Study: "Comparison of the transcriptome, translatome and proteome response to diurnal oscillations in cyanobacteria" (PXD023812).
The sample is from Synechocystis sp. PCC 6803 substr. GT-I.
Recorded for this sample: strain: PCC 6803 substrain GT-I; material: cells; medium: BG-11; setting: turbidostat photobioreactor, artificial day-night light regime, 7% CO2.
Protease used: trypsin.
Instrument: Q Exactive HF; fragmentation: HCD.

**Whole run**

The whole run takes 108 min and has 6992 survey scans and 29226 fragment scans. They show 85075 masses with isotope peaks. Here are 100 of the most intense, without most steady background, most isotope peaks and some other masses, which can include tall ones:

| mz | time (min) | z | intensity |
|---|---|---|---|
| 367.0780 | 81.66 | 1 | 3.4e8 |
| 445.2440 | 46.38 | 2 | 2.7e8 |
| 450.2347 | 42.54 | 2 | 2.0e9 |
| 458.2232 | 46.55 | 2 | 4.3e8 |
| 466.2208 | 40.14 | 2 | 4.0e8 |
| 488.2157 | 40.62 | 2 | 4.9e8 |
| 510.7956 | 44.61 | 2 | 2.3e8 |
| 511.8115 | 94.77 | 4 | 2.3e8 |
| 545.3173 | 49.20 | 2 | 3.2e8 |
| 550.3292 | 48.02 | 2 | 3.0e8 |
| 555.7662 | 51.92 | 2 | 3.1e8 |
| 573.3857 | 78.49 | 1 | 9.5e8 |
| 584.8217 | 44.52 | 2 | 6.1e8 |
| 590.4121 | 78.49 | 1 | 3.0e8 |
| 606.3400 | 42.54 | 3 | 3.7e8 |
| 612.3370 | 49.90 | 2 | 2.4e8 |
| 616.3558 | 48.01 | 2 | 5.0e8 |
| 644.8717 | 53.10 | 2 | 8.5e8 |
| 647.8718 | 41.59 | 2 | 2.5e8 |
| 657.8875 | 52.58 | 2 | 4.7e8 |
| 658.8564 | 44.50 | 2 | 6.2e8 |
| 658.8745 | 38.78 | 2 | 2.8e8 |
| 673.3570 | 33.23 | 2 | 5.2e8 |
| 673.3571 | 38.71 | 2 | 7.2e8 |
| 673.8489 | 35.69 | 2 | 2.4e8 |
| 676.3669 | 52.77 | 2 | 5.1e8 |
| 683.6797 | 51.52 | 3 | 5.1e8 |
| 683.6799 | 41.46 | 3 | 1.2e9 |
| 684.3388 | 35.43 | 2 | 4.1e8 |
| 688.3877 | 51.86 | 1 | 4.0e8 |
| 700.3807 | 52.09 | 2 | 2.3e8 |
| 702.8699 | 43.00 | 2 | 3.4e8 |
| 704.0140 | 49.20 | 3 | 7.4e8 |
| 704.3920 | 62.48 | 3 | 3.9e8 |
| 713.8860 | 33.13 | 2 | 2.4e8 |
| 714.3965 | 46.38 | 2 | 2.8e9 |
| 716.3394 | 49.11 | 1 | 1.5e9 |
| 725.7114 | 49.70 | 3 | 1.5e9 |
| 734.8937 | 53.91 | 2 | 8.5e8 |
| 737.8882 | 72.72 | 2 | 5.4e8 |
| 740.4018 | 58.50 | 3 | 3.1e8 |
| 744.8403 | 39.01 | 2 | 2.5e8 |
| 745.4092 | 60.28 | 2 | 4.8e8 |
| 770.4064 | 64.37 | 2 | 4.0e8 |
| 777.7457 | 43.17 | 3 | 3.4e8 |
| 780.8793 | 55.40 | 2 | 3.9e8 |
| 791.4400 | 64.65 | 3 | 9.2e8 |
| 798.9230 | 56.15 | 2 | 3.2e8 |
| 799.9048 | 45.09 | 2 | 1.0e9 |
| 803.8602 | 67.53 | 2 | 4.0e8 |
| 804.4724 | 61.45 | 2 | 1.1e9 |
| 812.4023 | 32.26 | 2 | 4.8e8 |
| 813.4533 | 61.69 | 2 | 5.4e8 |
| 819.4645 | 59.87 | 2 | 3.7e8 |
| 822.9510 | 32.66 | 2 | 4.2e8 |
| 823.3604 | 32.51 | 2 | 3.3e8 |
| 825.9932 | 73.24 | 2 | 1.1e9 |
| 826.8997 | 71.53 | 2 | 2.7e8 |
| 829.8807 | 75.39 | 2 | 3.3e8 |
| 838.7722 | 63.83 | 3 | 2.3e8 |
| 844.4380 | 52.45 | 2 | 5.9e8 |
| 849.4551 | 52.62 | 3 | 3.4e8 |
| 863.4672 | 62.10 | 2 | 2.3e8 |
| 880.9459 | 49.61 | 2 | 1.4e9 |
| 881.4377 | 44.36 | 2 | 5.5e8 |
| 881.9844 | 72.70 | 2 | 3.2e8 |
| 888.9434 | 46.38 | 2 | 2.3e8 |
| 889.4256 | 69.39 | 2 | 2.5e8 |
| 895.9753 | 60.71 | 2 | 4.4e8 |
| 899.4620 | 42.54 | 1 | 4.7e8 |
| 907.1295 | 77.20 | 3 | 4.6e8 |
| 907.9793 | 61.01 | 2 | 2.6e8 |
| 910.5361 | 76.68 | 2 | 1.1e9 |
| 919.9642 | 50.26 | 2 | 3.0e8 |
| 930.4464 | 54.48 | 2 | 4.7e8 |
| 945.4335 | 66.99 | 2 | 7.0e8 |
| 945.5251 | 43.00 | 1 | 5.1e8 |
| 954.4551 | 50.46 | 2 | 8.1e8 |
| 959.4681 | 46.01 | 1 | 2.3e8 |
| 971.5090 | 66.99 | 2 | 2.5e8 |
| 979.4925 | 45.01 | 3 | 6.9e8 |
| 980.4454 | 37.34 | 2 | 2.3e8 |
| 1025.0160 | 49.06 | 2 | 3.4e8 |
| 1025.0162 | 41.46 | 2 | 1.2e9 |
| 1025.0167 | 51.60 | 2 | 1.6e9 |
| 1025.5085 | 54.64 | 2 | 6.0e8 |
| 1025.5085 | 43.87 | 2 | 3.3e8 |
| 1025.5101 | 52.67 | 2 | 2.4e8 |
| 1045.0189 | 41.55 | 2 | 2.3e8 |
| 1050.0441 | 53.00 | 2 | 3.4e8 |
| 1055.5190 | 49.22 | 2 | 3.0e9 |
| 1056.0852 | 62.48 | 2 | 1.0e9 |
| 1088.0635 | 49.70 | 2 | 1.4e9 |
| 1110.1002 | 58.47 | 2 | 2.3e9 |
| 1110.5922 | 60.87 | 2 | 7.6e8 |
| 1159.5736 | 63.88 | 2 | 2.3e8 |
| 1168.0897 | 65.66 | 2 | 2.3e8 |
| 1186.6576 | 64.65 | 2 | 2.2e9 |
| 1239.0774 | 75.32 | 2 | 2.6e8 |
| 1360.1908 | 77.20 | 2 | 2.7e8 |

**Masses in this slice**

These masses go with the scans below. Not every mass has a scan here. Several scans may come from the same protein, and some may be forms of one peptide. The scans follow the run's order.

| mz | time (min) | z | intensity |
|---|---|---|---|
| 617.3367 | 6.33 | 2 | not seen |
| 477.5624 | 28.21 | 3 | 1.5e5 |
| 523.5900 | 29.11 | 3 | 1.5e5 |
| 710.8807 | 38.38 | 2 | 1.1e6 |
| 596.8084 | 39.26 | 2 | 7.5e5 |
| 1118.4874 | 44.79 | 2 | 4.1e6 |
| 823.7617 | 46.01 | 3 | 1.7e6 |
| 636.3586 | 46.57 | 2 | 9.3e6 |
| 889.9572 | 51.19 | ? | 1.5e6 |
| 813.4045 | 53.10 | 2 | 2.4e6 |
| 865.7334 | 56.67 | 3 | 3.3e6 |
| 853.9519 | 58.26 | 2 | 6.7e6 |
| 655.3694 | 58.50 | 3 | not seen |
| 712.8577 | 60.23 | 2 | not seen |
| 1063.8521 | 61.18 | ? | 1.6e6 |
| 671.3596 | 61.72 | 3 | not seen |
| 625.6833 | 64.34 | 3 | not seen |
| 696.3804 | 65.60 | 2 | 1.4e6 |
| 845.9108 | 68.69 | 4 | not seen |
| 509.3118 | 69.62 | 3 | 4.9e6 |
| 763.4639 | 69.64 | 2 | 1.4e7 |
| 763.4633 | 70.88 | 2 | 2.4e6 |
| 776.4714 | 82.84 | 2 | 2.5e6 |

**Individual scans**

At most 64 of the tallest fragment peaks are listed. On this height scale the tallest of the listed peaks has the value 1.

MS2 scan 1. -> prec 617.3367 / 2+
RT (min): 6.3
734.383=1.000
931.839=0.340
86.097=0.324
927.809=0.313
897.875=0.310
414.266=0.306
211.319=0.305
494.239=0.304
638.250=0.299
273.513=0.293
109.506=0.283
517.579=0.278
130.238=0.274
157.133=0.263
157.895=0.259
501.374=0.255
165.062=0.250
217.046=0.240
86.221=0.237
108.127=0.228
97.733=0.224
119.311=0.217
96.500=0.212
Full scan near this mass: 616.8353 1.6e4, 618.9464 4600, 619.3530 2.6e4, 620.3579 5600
Best candidate: none found

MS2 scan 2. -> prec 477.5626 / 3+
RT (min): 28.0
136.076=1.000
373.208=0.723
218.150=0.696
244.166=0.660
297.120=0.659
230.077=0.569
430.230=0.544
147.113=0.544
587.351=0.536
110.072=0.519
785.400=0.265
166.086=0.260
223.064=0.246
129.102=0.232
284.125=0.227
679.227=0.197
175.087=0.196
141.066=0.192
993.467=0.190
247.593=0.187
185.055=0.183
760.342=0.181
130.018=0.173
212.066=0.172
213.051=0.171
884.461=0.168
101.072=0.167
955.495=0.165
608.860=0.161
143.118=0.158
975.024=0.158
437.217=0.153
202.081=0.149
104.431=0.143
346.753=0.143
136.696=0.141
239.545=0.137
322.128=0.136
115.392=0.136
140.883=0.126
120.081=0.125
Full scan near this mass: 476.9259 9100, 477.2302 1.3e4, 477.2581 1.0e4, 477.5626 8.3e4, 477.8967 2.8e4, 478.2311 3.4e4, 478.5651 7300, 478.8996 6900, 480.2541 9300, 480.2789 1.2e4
Best candidate: DNVM(+15.99)AVQFHPEK
Estimated probability: 99%
Close rivals: -
From: Imidazole glycerol phosphate synthase subunit HisH (hisH, Q55805)
Ions assigned:
y1: 147.113
y3: 373.208
y6: 785.400
y7: 884.461
y8: 955.495
b2: 230.077
y1-H2O: 129.102
b2-H2O: 212.066
b2-NH3: 213.051
a2: 202.081
imm Q: 101.072
imm H: 110.072
imm F: 120.081

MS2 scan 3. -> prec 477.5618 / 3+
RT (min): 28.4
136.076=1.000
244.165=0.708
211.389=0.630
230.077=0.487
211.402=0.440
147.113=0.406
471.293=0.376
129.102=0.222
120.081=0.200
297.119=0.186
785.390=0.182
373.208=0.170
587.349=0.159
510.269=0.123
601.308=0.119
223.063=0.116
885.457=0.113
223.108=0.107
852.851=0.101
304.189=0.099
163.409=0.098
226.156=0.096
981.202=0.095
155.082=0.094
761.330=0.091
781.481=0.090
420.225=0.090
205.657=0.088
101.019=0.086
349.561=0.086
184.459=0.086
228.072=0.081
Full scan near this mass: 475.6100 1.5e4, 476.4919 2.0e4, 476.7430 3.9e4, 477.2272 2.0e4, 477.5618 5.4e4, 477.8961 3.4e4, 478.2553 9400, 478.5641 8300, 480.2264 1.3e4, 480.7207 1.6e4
The same precursor as scan 2 and at about the same time. The peaks in common include scan 2's b2, y1, y3 and y6.
Best candidate: DNVM(+15.99)AVQFHPEK
Estimated probability: 90%
Close rivals: -
From: Imidazole glycerol phosphate synthase subunit HisH (hisH, Q55805)
Ions assigned:
y1: 147.113
y3: 373.208
y4: 510.269
y6: 785.390
y10 2+: 601.308
b2: 230.077
y1-H2O: 129.102
imm F: 120.081

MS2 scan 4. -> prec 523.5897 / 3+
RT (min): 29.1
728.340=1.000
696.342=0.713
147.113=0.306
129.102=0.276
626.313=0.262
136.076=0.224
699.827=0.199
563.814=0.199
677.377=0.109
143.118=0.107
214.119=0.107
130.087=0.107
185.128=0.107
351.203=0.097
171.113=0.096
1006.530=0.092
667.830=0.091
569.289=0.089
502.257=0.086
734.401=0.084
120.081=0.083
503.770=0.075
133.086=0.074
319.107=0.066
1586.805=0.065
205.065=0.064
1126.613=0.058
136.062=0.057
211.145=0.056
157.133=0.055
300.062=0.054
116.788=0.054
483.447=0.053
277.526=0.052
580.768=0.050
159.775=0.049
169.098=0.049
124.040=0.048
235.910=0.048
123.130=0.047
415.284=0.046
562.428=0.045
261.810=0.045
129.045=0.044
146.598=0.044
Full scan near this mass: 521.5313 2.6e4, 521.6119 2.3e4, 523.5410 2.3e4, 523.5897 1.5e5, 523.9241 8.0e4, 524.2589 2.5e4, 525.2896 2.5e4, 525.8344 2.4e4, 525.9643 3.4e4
Best candidate: LGM(+15.99)NMIERQEGFK
Estimated probability: 99%
Close rivals: -
From: Thylakoid-associated single-stranded DNA-binding protein slr1034 (slr1034, P73145)
Ions assigned:
y1: 147.113
y3: 351.203
y8: 1006.530
y8 2+: 503.770
y9 2+: 569.289
y10 2+: 626.313
y11 2+: 699.827
y12 2+: 728.340
b2: 171.113
y1-H2O: 129.102
y1-NH3: 130.087
y11-CH4SO 2+: 667.830
y12-CH4SO 2+: 696.342
a2: 143.118
precursor-CH4SO 3+: 502.257
internal GM(+15.99): 205.065
internal GM(+15.99)N: 319.107
imm F: 120.081

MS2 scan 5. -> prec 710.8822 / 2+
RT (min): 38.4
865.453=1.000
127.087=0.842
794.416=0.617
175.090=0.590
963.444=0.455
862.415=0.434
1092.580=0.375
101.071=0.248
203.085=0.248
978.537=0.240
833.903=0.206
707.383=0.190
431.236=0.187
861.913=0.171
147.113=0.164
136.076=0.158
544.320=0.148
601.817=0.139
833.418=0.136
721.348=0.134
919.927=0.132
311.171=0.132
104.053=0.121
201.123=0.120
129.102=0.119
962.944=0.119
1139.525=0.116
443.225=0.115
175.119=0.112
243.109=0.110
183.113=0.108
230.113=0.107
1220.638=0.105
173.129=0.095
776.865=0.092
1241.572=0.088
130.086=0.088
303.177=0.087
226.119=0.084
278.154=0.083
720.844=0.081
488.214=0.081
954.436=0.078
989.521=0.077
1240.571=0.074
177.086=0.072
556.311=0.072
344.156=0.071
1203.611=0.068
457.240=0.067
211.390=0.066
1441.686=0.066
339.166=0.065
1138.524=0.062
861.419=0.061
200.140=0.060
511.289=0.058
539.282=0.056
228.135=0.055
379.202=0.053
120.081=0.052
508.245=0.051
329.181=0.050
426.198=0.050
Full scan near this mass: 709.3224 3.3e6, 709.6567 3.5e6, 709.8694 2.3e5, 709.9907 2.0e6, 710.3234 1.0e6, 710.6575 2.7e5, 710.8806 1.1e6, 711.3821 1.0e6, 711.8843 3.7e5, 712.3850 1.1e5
Best candidate: VTQNLASYIQQR
Estimated probability: 99%
Close rivals: -
From: ABC transporter (sll1927, P73220)
Ions assigned:
y1: 175.119
y2: 303.177
y3: 431.236
y4: 544.320
y5: 707.383
y6: 794.416
y7: 865.453
y8: 978.537
y9: 1092.580
y10: 1220.638
b2: 201.123
b3: 329.181
b4: 443.225
b5: 556.311
y10-NH3: 1203.611
y10-H2O 2+: 601.817
b2-H2O: 183.113
b3-H2O: 311.171
b4-NH3: 426.198
b5-NH3: 539.282
a2: 173.129
internal NL-CO: 200.140
internal NL: 228.135
internal TQ: 230.113
internal QN: 243.109
internal TQN: 344.156
internal TQNL: 457.240
imm Q: 101.071
imm Y: 136.076

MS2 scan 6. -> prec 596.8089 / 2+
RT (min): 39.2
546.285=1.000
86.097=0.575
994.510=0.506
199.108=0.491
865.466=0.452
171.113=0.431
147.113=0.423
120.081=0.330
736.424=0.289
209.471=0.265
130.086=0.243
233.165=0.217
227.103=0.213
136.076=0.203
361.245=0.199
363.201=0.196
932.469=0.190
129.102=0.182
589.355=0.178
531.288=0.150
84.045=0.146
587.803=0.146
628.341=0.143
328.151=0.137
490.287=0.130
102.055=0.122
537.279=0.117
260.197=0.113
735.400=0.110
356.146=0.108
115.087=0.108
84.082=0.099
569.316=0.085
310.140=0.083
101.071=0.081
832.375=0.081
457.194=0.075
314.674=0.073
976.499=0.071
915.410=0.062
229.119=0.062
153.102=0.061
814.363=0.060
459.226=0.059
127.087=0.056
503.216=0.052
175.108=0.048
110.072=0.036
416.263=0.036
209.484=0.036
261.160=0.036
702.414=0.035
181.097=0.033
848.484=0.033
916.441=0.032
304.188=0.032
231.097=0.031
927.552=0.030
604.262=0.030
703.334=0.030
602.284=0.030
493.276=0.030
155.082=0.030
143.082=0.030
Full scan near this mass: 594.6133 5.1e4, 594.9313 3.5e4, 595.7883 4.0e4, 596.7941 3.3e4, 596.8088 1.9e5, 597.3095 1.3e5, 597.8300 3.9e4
Best candidate: TPEEFVETIK
Estimated probability: 99%
Close rivals: -
From: Slr0658 protein (slr0658, P74570)
Ions assigned:
y1: 147.113
y2: 260.197
y3: 361.245
y4: 490.287
y5: 589.355
y6: 736.424
y7: 865.466
y8: 994.510
y9 2+: 546.285
b2: 199.108
b3: 328.151
b4: 457.194
b5: 604.262
b6: 703.334
b7: 832.375
y1-H2O: 129.102
y1-NH3: 130.086
y8-H2O: 976.499
y9-H2O 2+: 537.279
b2-H2O: 181.097
b3-H2O: 310.140
b7-H2O: 814.363
b8-H2O: 915.410
a2: 171.113
precursor-H2O 2+: 587.803
internal PE: 227.103
internal VE: 229.119
internal ET: 231.097
internal PEE: 356.146
internal PEEF: 503.216
internal PEEFV: 602.284
imm E-H2O: 84.045
imm K-NH3: 84.082
imm L/I: 86.097
imm E: 102.055
imm F: 120.081

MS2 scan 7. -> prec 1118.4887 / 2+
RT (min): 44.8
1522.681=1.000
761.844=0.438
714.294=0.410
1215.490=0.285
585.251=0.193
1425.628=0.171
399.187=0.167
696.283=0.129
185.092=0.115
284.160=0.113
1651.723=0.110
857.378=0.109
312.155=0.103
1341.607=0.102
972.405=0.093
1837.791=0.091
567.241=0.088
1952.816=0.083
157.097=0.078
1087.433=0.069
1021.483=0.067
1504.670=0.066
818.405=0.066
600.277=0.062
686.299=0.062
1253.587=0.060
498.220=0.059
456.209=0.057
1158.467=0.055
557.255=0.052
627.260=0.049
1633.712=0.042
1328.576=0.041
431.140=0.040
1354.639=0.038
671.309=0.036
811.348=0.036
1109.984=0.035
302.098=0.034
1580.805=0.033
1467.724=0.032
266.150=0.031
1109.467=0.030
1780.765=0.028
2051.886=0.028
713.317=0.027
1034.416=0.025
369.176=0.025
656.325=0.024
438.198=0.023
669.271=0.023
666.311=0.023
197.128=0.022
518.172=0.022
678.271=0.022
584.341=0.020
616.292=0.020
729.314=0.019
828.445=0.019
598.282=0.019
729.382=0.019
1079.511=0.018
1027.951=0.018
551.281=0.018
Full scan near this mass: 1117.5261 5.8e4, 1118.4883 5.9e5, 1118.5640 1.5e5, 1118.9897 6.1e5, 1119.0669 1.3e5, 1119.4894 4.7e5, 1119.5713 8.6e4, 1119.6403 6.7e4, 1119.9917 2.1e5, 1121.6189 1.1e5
Best candidate: SPVDGEEPPIGADDQERFDY
Estimated probability: 99%
Close rivals: -
From: Ycf66-like protein (slr0503, Q55823)
Ions assigned:
y4: 600.277
y5: 729.314
y6: 857.378
y7: 972.405
y8: 1087.433
y9: 1158.467
y10: 1215.490
y11: 1328.576
y12: 1425.628
y12 2+: 713.317
y13: 1522.681
y13 2+: 761.844
y14: 1651.723
y15: 1780.765
y16: 1837.791
y17: 1952.816
y18: 2051.886
b2: 185.092
b3: 284.160
b4: 399.187
b5: 456.209
b6: 585.251
b7: 714.294
b8: 811.348
b10: 1021.483
b19 2+: 1027.951
y13-H2O: 1504.670
y14-H2O: 1633.712
b3-H2O: 266.150
b5-H2O: 438.198
b6-H2O: 567.241
b7-H2O: 696.283
a2: 157.097
a6: 557.255
a7: 686.299
precursor-NH3 2+: 1109.984
internal PV: 197.128
internal DGE: 302.098
internal PVD: 312.155
internal PVDG: 369.176
internal DGEE: 431.140
internal PVDGE: 498.220
internal PPIGAD: 551.281
internal PVDGEE: 627.260

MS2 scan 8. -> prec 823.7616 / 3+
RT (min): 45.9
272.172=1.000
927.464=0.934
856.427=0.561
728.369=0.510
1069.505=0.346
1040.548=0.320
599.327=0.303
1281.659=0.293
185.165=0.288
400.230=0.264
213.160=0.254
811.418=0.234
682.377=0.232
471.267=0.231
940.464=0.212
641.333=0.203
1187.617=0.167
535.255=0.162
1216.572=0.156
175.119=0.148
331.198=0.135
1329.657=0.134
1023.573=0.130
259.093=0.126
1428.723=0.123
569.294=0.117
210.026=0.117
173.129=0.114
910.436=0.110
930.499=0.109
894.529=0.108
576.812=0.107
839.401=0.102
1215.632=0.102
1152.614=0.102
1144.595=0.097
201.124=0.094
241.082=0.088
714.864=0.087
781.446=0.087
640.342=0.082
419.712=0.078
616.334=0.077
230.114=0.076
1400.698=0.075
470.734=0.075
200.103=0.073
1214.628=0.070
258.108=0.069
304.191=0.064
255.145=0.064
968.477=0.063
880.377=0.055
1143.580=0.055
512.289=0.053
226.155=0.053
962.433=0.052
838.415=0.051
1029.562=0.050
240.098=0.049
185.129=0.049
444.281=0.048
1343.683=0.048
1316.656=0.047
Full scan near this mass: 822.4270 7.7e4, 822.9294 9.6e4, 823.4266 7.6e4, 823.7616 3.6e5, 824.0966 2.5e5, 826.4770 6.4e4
Best candidate: VLPKDEVLEEEFLAQEQAQPR at M+1
Estimated probability: 99%
Close rivals: -
From: ABC transporter (sll1927, P73220)
Ions assigned:
y1: 175.119
y2: 272.172
y3: 400.230
y4: 471.267
y5: 599.327
y6: 728.369
y7: 856.427
y8: 927.464
y9: 1040.548
y10: 1187.617
y11: 1316.656
b2: 213.160
b6: 682.377
b7: 781.446
b8: 894.529
b9: 1023.573
b9 2+: 512.289
b10: 1152.614
b10 2+: 576.812
b11: 1281.659
b11 2+: 641.333
b12: 1428.723
b12 2+: 714.864
y2-NH3: 255.145
y7-H2O: 838.415
y7-NH3: 839.401
y7-H2O 2+: 419.712
y8-NH3: 910.436
a2: 185.165
internal LA: 185.129
internal AQ: 200.103
internal PK: 226.155
internal QE-CO: 230.114
internal QE-H2O: 240.098
internal EE-H2O: 241.082
internal QE: 258.108
internal EE: 259.093
internal PKDEV: 569.294

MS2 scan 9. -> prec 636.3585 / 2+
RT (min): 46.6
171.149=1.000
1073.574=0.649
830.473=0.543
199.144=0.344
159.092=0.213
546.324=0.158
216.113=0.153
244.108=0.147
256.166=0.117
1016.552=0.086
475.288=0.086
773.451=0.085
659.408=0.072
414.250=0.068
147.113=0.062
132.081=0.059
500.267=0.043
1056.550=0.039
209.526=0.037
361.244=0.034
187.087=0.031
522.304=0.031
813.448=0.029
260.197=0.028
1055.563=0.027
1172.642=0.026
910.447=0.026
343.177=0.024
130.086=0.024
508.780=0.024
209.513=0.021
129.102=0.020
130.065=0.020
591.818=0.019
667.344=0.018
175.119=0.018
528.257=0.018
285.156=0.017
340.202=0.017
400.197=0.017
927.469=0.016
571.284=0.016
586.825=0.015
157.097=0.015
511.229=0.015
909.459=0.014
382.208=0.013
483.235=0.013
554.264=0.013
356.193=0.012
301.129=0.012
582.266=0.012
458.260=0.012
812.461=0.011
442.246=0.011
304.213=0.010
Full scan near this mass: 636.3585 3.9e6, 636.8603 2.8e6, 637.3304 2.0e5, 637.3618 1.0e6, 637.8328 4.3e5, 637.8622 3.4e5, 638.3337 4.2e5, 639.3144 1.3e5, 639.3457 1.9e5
Best candidate: VVGWGNLANTIK
Estimated probability: 99%
Close rivals: -
From: Thylakoid-associated single-stranded DNA-binding protein slr1034 (slr1034, P73145)
Ions assigned:
y1: 147.113
y2: 260.197
y3: 361.244
y4: 475.288
y5: 546.324
y6: 659.408
y7: 773.451
y8: 830.473
y9: 1016.552
y9 2+: 508.780
y10: 1073.574
y11: 1172.642
y11 2+: 586.825
b2: 199.144
b3: 256.166
b4: 442.246
y1-H2O: 129.102
y1-NH3: 130.086
y4-NH3: 458.260
y8-H2O: 812.461
y8-NH3: 813.448
y9-NH3 2+: 500.267
y10-H2O: 1055.563
y10-NH3: 1056.550
a2: 171.149
a4: 414.250
internal VG: 157.097
internal GW-CO: 216.113
internal GW: 244.108
internal GNL: 285.156
internal GWG: 301.129
internal VGW: 343.177
internal GNLA: 356.193
internal VGWG: 400.197
imm W: 159.092

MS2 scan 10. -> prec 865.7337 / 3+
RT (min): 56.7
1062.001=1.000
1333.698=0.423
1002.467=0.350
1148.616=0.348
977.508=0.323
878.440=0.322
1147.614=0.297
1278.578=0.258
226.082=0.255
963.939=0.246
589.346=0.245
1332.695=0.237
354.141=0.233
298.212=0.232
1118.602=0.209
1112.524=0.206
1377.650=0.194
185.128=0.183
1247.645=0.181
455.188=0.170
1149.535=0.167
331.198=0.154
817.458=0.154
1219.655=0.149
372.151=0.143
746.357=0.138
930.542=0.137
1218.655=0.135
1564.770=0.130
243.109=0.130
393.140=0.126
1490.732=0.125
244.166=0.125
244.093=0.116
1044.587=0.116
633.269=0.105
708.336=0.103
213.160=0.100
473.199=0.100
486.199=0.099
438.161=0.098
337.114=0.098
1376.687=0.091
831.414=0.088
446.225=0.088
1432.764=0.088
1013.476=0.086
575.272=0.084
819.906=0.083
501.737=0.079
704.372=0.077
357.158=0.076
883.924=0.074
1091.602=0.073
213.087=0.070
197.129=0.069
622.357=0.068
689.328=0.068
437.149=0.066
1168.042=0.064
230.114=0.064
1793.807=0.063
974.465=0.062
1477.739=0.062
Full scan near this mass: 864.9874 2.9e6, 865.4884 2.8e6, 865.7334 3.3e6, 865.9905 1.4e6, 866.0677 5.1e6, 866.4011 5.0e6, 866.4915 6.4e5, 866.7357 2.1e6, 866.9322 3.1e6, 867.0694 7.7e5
Best candidate: ENQTPVC(+57.02)EFLVEFPGMRDDSPK
Estimated probability: 99%
Close rivals: -
From: Thylakoid-associated single-stranded DNA-binding protein slr1034 (slr1034, P73145)
Ions assigned:
y2: 244.166
y3: 331.198
y4: 446.225
y9: 1002.467
y9 2+: 501.737
y10: 1149.535
y10 2+: 575.272
y11: 1278.578
y12: 1377.650
y12 2+: 689.328
y13: 1490.732
y15 2+: 883.924
y16 2+: 963.939
y17 2+: 1013.476
y18 2+: 1062.001
y19 2+: 1112.524
b2: 244.093
b3: 372.151
b4: 473.199
y20-NH3 2+: 1168.042
b2-H2O: 226.082
b3-H2O: 354.141
b4-H2O: 455.188
internal PV: 197.129
internal LV: 213.160
internal QT: 230.114
internal NQ: 243.109
internal PVC(+57.02): 357.158
internal C(+57.02)EF: 437.149
internal PVC(+57.02)E: 486.199
internal PVC(+57.02)EF: 633.269
internal PVC(+57.02)EFL: 746.357
Likely co-fragmented peptide: IALVNAGIVGMTVSEVR/2 at m/z 864.99, with b2 185.128, b3 298.212, y8 878.440, y9 977.508, y11 1147.614, y12 1218.655, y13 1332.695

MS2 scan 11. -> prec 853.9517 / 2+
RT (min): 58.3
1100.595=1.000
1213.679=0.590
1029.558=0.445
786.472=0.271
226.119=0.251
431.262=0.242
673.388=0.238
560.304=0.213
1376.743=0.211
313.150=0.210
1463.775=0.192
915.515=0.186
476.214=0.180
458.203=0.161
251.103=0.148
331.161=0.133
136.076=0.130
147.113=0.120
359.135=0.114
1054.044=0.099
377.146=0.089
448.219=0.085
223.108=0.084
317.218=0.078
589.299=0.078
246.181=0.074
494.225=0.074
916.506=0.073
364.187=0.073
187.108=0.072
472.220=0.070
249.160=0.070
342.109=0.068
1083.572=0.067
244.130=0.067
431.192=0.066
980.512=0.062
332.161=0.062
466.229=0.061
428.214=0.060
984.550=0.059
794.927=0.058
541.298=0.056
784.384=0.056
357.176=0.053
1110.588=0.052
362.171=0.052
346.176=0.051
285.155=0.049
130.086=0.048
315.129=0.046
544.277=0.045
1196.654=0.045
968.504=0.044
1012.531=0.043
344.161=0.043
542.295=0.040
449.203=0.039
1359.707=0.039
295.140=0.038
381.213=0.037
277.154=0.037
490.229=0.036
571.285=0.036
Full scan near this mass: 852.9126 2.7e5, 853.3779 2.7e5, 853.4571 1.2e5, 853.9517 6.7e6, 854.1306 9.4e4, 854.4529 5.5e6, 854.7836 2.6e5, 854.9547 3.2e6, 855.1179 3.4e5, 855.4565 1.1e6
Best candidate: GSVSYIANELLENAVK
Estimated probability: 99%
Close rivals: -
From: Slr1658 protein (slr1658, P74659)
Ions assigned:
y1: 147.113
y2: 246.181
y3: 317.218
y4: 431.262
y5: 560.304
y6: 673.388
y7: 786.472
y8: 915.515
y9: 1029.558
y10: 1100.595
y11: 1213.679
y12: 1376.743
y13: 1463.775
b3: 244.130
b4: 331.161
b5: 494.225
y1-NH3: 130.086
y5-H2O: 542.295
y9-NH3: 1012.531
y10-NH3: 1083.572
y11-NH3: 1196.654
y12-NH3: 1359.707
b3-H2O: 226.119
b4-H2O: 313.150
b5-H2O: 476.214
b6-H2O: 589.299
a5: 466.229
internal SV: 187.108
internal SY-CO: 223.108
internal YI-CO: 249.160
internal SY: 251.103
internal YI: 277.154
internal NAV: 285.155
internal ANE: 315.129
internal SYI-H2O: 346.176
internal NEL: 357.176
internal SYI: 364.187
internal IANE: 428.214
imm Y: 136.076

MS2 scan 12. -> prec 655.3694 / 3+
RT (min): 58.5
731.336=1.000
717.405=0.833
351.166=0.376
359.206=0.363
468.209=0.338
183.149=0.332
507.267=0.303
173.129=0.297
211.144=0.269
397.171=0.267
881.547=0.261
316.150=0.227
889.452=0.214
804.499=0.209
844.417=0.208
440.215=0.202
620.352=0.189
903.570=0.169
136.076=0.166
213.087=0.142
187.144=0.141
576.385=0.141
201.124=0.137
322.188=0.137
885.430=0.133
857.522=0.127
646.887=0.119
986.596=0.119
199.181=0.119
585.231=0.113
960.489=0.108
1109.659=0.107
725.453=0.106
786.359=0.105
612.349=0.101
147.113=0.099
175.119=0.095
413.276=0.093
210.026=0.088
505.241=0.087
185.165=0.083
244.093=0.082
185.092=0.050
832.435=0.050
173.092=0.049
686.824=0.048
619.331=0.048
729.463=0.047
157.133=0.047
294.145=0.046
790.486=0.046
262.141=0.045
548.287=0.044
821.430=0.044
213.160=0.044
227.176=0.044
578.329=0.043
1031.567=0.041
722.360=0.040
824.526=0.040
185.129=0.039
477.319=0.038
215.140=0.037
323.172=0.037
Best candidate: LLLHVLDVTAGDPIANFR
Estimated probability: 99%
Close rivals: -
From: GTPase Obg (obg, P72931)
Ions assigned:
y1: 175.119
y2: 322.188
y4: 507.267
y5: 620.352
y6: 717.405
y6 2+: 359.206
y7: 832.435
y8: 889.452
y9: 960.489
b2: 227.176
b4: 477.319
b5: 576.385
b7: 804.499
b8: 903.570
b9-H2O: 986.596
a2: 199.181
internal AGD: 244.093
internal DVT: 316.150

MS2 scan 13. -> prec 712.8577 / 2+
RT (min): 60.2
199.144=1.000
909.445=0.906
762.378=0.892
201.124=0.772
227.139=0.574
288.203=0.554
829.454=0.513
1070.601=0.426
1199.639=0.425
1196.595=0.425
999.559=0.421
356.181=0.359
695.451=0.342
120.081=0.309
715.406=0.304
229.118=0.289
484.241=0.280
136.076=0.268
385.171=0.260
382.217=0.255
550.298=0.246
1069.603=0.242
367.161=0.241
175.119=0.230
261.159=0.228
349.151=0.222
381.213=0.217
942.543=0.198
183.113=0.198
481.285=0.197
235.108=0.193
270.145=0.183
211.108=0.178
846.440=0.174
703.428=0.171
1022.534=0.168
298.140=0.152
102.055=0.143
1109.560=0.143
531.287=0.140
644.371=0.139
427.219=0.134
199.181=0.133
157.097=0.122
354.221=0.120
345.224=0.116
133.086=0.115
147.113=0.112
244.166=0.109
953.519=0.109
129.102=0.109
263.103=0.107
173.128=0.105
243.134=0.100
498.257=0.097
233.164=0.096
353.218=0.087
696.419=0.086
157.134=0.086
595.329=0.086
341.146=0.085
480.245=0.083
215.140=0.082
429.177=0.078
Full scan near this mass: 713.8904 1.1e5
Best candidate: EVSSIFPDFDLR
Estimated probability: 99%
Close rivals: -
From: Sll1186 protein (sll1186, P72847)
Ions assigned:
y1: 175.119
y2: 288.203
y4: 550.298
y6: 762.378
y7: 909.445
y8: 1022.534
y9: 1109.560
y10: 1196.595
b2: 229.118
b2-H2O: 211.108
b3-H2O: 298.140
b4-H2O: 385.171
b5-H2O: 498.257
a1: 102.055
a2: 201.124
imm F: 120.081

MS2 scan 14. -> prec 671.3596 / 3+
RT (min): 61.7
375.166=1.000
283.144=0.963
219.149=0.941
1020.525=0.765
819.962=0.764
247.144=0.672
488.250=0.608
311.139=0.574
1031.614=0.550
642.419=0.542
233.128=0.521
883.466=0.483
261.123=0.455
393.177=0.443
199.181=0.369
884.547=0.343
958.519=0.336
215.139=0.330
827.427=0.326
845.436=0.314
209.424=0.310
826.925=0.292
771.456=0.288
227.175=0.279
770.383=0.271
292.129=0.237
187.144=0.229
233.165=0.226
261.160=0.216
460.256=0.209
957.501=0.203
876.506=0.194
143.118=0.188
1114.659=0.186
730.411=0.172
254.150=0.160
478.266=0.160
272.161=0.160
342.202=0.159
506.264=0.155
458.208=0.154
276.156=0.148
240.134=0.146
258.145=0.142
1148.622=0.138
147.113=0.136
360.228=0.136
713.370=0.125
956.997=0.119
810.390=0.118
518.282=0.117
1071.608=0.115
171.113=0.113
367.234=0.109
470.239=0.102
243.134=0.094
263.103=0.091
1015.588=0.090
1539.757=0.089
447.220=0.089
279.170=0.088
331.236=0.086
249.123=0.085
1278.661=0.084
Best candidate: VFLLDFEKPLYELEEK
Estimated probability: 99%
Close rivals: -
From: Acetyl-coenzyme A carboxylase carboxyl transferase subunit alpha (accA, P74638)
Ions assigned:
y1: 147.113
y2: 276.156
y4: 518.282
y6: 810.390
y8: 1020.525
y9: 1148.622
y12: 1539.757
y12 2+: 770.383
y13 2+: 826.925
y14 2+: 883.466
y15 2+: 956.997
b2: 247.144
b3: 360.228
y2-H2O: 258.145
a2: 219.149
internal LLD: 342.202
y13 2+ 13C: 827.427
y15 2+ 13C: 957.501
Likely co-fragmented peptide: FYFLEPTILAK/2 at m/z 671.38, with b2 311.139, y3 331.236, b3 458.208, y6 642.419, y7 771.456, y8 884.547, y9 1031.614

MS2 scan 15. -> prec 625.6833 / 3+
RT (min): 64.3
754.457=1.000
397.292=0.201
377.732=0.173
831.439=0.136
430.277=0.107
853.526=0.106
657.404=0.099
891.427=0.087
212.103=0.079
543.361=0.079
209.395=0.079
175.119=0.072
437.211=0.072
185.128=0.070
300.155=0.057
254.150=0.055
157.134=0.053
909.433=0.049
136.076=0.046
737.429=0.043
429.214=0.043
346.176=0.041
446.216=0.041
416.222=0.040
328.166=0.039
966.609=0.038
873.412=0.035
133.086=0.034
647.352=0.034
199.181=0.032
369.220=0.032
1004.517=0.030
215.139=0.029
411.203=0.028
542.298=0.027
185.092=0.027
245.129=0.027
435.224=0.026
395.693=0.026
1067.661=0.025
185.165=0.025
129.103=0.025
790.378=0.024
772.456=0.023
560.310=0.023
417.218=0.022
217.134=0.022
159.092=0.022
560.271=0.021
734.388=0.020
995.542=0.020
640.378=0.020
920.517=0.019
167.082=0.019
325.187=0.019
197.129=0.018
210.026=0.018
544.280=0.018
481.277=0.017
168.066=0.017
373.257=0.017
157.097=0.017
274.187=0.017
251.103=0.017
Best candidate: IADYPFTTLVPNLGVVR
Estimated probability: 99%
Close rivals: -
From: GTPase Obg (obg, P72931)
Ions assigned:
y1: 175.119
y2: 274.187
y3: 373.257
y4: 430.277
y5: 543.361
y6: 657.404
y7: 754.457
y7 2+: 377.732
y8: 853.526
y9: 966.609
y10: 1067.661
b2: 185.128
b3: 300.155
b5: 560.271
b8: 909.433
y6-NH3: 640.378
y7-NH3: 737.429
y7-NH3 2+: 369.220
b7-H2O: 790.378
b8-H2O: 891.427
b9-H2O: 1004.517
a2: 157.134
internal GV-CO: 129.103
internal GV: 157.097
internal VP: 197.129
internal PN: 212.103
internal TL: 215.139
internal PF-CO: 217.134
internal PF: 245.129
internal PNL: 325.187
internal PFT-H2O: 328.166
internal PFT: 346.176
internal PNLGV: 481.277
internal PFTTL: 560.310
imm Y: 136.076

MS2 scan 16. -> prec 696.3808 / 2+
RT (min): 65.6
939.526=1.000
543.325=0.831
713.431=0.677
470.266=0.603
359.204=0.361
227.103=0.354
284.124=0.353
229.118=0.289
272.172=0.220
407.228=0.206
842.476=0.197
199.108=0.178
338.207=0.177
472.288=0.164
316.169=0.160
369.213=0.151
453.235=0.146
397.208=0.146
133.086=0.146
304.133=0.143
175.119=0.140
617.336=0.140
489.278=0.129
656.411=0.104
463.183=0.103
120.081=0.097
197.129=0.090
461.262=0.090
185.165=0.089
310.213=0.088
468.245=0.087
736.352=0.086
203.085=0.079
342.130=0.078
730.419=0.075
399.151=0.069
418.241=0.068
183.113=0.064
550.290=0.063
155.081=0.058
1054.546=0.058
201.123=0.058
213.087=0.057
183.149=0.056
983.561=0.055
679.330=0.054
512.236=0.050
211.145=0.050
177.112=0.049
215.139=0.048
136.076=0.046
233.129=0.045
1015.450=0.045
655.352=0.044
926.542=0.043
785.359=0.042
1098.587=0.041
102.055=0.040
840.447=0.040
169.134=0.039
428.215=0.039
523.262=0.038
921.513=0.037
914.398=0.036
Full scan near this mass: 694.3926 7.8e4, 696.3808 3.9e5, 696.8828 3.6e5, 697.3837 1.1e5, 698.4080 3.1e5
Best candidate: (-17.03)-QLLDPEGIALSPR
Estimated probability: 99%
Close rivals: -
From: Slr1087 protein (slr1087, P72923)
Ions assigned:
y1: 175.119
y2: 272.172
y3: 359.204
y4: 472.288
y5: 543.325
y6: 656.411
y7: 713.431
y8: 842.476
y9: 939.526
y9 2+: 470.266
y10: 1054.546
b3: 338.207
b4: 453.235
b5: 550.290
b6: 679.330
b7: 736.352
y9-H2O: 921.513
y9-H2O 2+: 461.262
a2: 197.129
a3: 310.213
internal LS-H2O: 183.113
internal PE-CO: 199.108
internal LS: 201.123
internal DP: 213.087
internal PE: 227.103
internal LD: 229.118
internal PEG: 284.124
internal DPE: 342.130
internal ALSP: 369.213
internal PEGI: 397.208
internal DPEG: 399.151
internal PEGIA: 468.245
imm E: 102.055

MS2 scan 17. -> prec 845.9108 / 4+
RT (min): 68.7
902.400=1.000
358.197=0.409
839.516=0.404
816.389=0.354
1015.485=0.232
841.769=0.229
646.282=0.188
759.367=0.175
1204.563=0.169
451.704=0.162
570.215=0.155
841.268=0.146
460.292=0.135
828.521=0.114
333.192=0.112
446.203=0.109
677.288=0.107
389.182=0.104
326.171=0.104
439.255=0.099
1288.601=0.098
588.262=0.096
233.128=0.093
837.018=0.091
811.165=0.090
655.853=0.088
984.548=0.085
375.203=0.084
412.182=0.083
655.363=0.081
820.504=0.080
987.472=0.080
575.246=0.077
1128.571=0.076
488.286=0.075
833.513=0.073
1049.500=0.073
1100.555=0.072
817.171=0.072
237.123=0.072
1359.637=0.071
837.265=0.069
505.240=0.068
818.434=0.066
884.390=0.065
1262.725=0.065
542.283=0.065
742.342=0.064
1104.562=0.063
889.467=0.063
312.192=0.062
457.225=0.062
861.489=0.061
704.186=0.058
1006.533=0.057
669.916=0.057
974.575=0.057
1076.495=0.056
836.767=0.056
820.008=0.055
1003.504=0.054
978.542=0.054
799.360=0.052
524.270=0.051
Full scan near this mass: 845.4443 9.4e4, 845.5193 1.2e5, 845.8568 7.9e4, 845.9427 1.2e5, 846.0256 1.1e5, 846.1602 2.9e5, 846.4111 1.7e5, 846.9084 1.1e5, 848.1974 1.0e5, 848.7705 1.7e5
Best candidate: NPAEYALGPYQPITTELYAC(+57.02)ILPQGDGDWK
Estimated probability: 99%
Close rivals: -
From: Sll0064 protein (sll0064, Q55146)
Ions assigned:
y2: 333.192
y4: 505.240
y6: 677.288
y8: 902.400
y8 2+: 451.704
y9: 1015.485
y10: 1128.571
y11: 1288.601
y12: 1359.637
b4: 412.182
b5: 575.246
b6: 646.282
b7: 759.367
b8: 816.389
b10: 1076.495
b11: 1204.563
y8-H2O: 884.390
b7-NH3: 742.342
b8-NH3: 799.360
internal PIT: 312.192
internal PYQ: 389.182
internal GPYQ: 446.203
internal PITTE: 542.283
internal PQGDGD: 570.215
internal PITTEL: 655.363

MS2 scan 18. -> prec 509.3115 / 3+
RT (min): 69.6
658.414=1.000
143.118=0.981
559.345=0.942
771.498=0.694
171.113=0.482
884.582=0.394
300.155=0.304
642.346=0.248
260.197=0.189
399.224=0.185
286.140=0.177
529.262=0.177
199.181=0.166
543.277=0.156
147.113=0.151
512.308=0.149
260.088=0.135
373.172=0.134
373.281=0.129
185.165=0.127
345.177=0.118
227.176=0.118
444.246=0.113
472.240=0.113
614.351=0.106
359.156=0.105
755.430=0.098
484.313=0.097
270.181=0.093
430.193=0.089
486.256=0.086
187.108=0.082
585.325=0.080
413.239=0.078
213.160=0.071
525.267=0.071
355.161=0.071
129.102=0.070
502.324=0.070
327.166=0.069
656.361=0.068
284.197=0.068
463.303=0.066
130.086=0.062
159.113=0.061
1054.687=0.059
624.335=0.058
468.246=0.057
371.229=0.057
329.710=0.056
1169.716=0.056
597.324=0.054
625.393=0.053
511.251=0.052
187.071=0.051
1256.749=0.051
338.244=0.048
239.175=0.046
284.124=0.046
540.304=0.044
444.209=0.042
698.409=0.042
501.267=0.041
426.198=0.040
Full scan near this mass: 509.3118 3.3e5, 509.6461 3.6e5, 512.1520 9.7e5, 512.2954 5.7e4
Best candidate: AVVSDGILLVGELLK
Estimated probability: 99%
Close rivals: -
From: Sll0064 protein (sll0064, Q55146)
Ions assigned:
y1: 147.113
y2: 260.197
y3: 373.281
y4: 502.324
y5: 559.345
y6: 658.414
y6 2+: 329.710
y7: 771.498
y8: 884.582
y10: 1054.687
y11: 1169.716
y12: 1256.749
b2: 171.113
b3: 270.181
b5: 472.240
b6: 529.262
b7: 642.346
b8: 755.430
y1-H2O: 129.102
y1-NH3: 130.086
y4-H2O: 484.313
b6-H2O: 511.251
b7-H2O: 624.335
a2: 143.118
a5: 444.246
a6: 501.267
a7: 614.351
internal VS-CO: 159.113
internal LV-CO: 185.165
internal GE: 187.071
internal VS: 187.108
internal IL-CO: 199.181
internal LV: 213.160
internal IL: 227.176
internal SDG: 260.088
internal GIL: 284.197
internal DGI: 286.140
internal GEL: 300.155
internal VSDG: 359.156
internal SDGI: 373.172
internal DGIL: 399.224
internal GELL: 413.239

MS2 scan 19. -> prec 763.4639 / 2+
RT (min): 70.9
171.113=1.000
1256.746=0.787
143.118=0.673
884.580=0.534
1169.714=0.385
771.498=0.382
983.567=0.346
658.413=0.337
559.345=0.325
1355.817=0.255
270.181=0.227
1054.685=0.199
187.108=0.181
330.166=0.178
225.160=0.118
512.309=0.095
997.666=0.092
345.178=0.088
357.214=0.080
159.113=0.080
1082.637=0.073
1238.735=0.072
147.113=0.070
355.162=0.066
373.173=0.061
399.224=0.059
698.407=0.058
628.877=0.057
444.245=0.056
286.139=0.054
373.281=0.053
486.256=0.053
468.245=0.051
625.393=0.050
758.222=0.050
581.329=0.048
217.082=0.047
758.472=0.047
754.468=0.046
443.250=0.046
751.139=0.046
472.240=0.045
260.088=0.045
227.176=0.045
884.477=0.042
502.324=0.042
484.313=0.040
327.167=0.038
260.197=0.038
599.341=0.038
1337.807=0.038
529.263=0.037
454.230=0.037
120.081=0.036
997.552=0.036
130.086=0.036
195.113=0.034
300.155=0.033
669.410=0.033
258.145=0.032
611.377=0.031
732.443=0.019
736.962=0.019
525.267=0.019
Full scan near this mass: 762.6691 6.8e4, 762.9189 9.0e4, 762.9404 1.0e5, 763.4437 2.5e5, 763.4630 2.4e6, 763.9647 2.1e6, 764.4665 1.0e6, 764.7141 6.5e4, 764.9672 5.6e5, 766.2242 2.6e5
Same neutral mass as scan 18, in a different charge state. Recurring here: that scan's y4, y5, y6, y7, y8, y10, y11 and y12.
Best candidate: AVVSDGILLVGELLK
Estimated probability: 99%
Close rivals: -
From: Sll0064 protein (sll0064, Q55146)
Ions assigned:
y1: 147.113
y2: 260.197
y3: 373.281
y4: 502.324
y5: 559.345
y6: 658.413
y7: 771.498
y8: 884.580
y9: 997.666
y10: 1054.685
y11: 1169.714
y12: 1256.746
y12 2+: 628.877
y13: 1355.817
b2: 171.113
b3: 270.181
b4: 357.214
b5: 472.240
b6: 529.263
y1-NH3: 130.086
y4-H2O: 484.313
y12-H2O: 1238.735
y13-H2O: 1337.807
y13-H2O 2+: 669.410
b5-H2O: 454.230
a2: 143.118
a5: 444.245
internal VS-CO: 159.113
internal VS: 187.108
internal IL: 227.176
internal SDG: 260.088
internal DGI: 286.139
internal GEL: 300.155
internal SDGI: 373.173
internal DGIL: 399.224
Likely co-fragmented peptide: TDLIVPIGEWILR/2 at m/z 762.94, with b2 217.082, b3 330.166, b4 443.250, y8 983.567, y9 1082.637

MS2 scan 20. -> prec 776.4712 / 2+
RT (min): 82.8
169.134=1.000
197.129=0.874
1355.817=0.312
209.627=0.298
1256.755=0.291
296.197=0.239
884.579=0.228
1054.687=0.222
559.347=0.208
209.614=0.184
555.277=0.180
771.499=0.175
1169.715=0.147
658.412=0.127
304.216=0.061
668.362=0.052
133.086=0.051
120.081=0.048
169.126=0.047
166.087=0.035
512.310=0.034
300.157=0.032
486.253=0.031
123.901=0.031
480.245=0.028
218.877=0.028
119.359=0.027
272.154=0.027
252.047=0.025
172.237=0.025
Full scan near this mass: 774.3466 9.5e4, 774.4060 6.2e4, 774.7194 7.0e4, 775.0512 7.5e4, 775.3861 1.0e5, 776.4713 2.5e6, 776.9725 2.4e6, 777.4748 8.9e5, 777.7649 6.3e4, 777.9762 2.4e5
Against scan 19, the neutral mass is about 26.01 Da heavier. Shared peaks include that scan's y5, y6, y7, y8, y10, y11, y12 and y13. Moved by the same mass: scan 19's b2 to 197.129, b3 to 296.197, b6 to 555.277.
Best candidate: (+26.02)-AVVSDGILLVGELLK
Estimated probability: 85%
Close rivals: other (15%)
From: Sll0064 protein (sll0064, Q55146)
Ions assigned:
y5: 559.347
y6: 658.412
y7: 771.499
y8: 884.579
y10: 1054.687
y11: 1169.715
y12: 1256.755
y13: 1355.817
b2: 197.129
b3: 296.197
b6: 555.277
b7: 668.362
b5-H2O: 480.245
a2: 169.134
internal GEL: 300.157

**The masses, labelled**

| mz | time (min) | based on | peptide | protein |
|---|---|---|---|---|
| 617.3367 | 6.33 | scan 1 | unknown | - |
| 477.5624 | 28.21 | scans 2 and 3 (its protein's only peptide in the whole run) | DNVM(+15.99)AVQFHPEK | hisH (rests on one peptide) |
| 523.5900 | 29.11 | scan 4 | LGM(+15.99)NMIERQEGFK | slr1034 |
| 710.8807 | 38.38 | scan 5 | VTQNLASYIQQR | ABC transporter (P73220) |
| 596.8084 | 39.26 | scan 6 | TPEEFVETIK | Slr0658 protein (P74570) |
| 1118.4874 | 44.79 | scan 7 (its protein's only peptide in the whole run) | SPVDGEEPPIGADDQERFDY | slr0503 (rests on one peptide) |
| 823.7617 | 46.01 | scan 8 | VLPKDEVLEEEFLAQEQAQPR at M+1 | ABC transporter (P73220) |
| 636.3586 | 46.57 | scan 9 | VVGWGNLANTIK | slr1034 |
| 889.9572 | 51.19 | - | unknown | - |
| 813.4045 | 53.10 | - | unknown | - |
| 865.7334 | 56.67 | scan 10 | ENQTPVC(+57.02)EFLVEFPGMRDDSPK | slr1034 |
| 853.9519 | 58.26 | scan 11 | GSVSYIANELLENAVK | Slr1658 protein (P74659) |
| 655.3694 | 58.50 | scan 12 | LLLHVLDVTAGDPIANFR | obg |
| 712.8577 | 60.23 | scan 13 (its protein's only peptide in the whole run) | EVSSIFPDFDLR | Sll1186 protein (P72847) (rests on one peptide) |
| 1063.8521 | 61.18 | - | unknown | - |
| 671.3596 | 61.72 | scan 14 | VFLLDFEKPLYELEEK | accA |
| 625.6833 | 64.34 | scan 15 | IADYPFTTLVPNLGVVR | obg |
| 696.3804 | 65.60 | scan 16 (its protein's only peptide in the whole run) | (-17.03)-QLLDPEGIALSPR | Slr1087 protein (P72923) (rests on one peptide) |
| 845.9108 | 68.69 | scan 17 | NPAEYALGPYQPITTELYAC(+57.02)ILPQGDGDWK | Sll0064 protein (Q55146) |
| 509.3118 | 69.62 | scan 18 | AVVSDGILLVGELLK | Sll0064 protein (Q55146) |
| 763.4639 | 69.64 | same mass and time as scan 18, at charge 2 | AVVSDGILLVGELLK | Sll0064 protein (Q55146) |
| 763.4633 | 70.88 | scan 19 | AVVSDGILLVGELLK | Sll0064 protein (Q55146) |
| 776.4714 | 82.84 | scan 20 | (+26.02)-AVVSDGILLVGELLK | Sll0064 protein (Q55146) |

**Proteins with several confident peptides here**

- Scans 4, 9 and 10: 3 peptides of Thylakoid-associated single-stranded DNA-binding protein slr1034 (slr1034, P73145). These scans cover residues 21-42, 47-58 and 73-85 of its 129 residues.
- Scans 5 and 8: 2 peptides of ABC transporter (sll1927, P73220). These scans cover residues 184-204 and 207-218 of its 650 residues.
- Scans 12 and 15: 2 peptides of GTPase Obg (obg, P72931). These scans cover residues 186-202 and 240-257 of its 368 residues.
- Scans 17, 18, 19 and 20: 2 peptides of Sll0064 protein (sll0064, Q55146). These scans cover residues 195-209 and 213-242 of its 275 residues.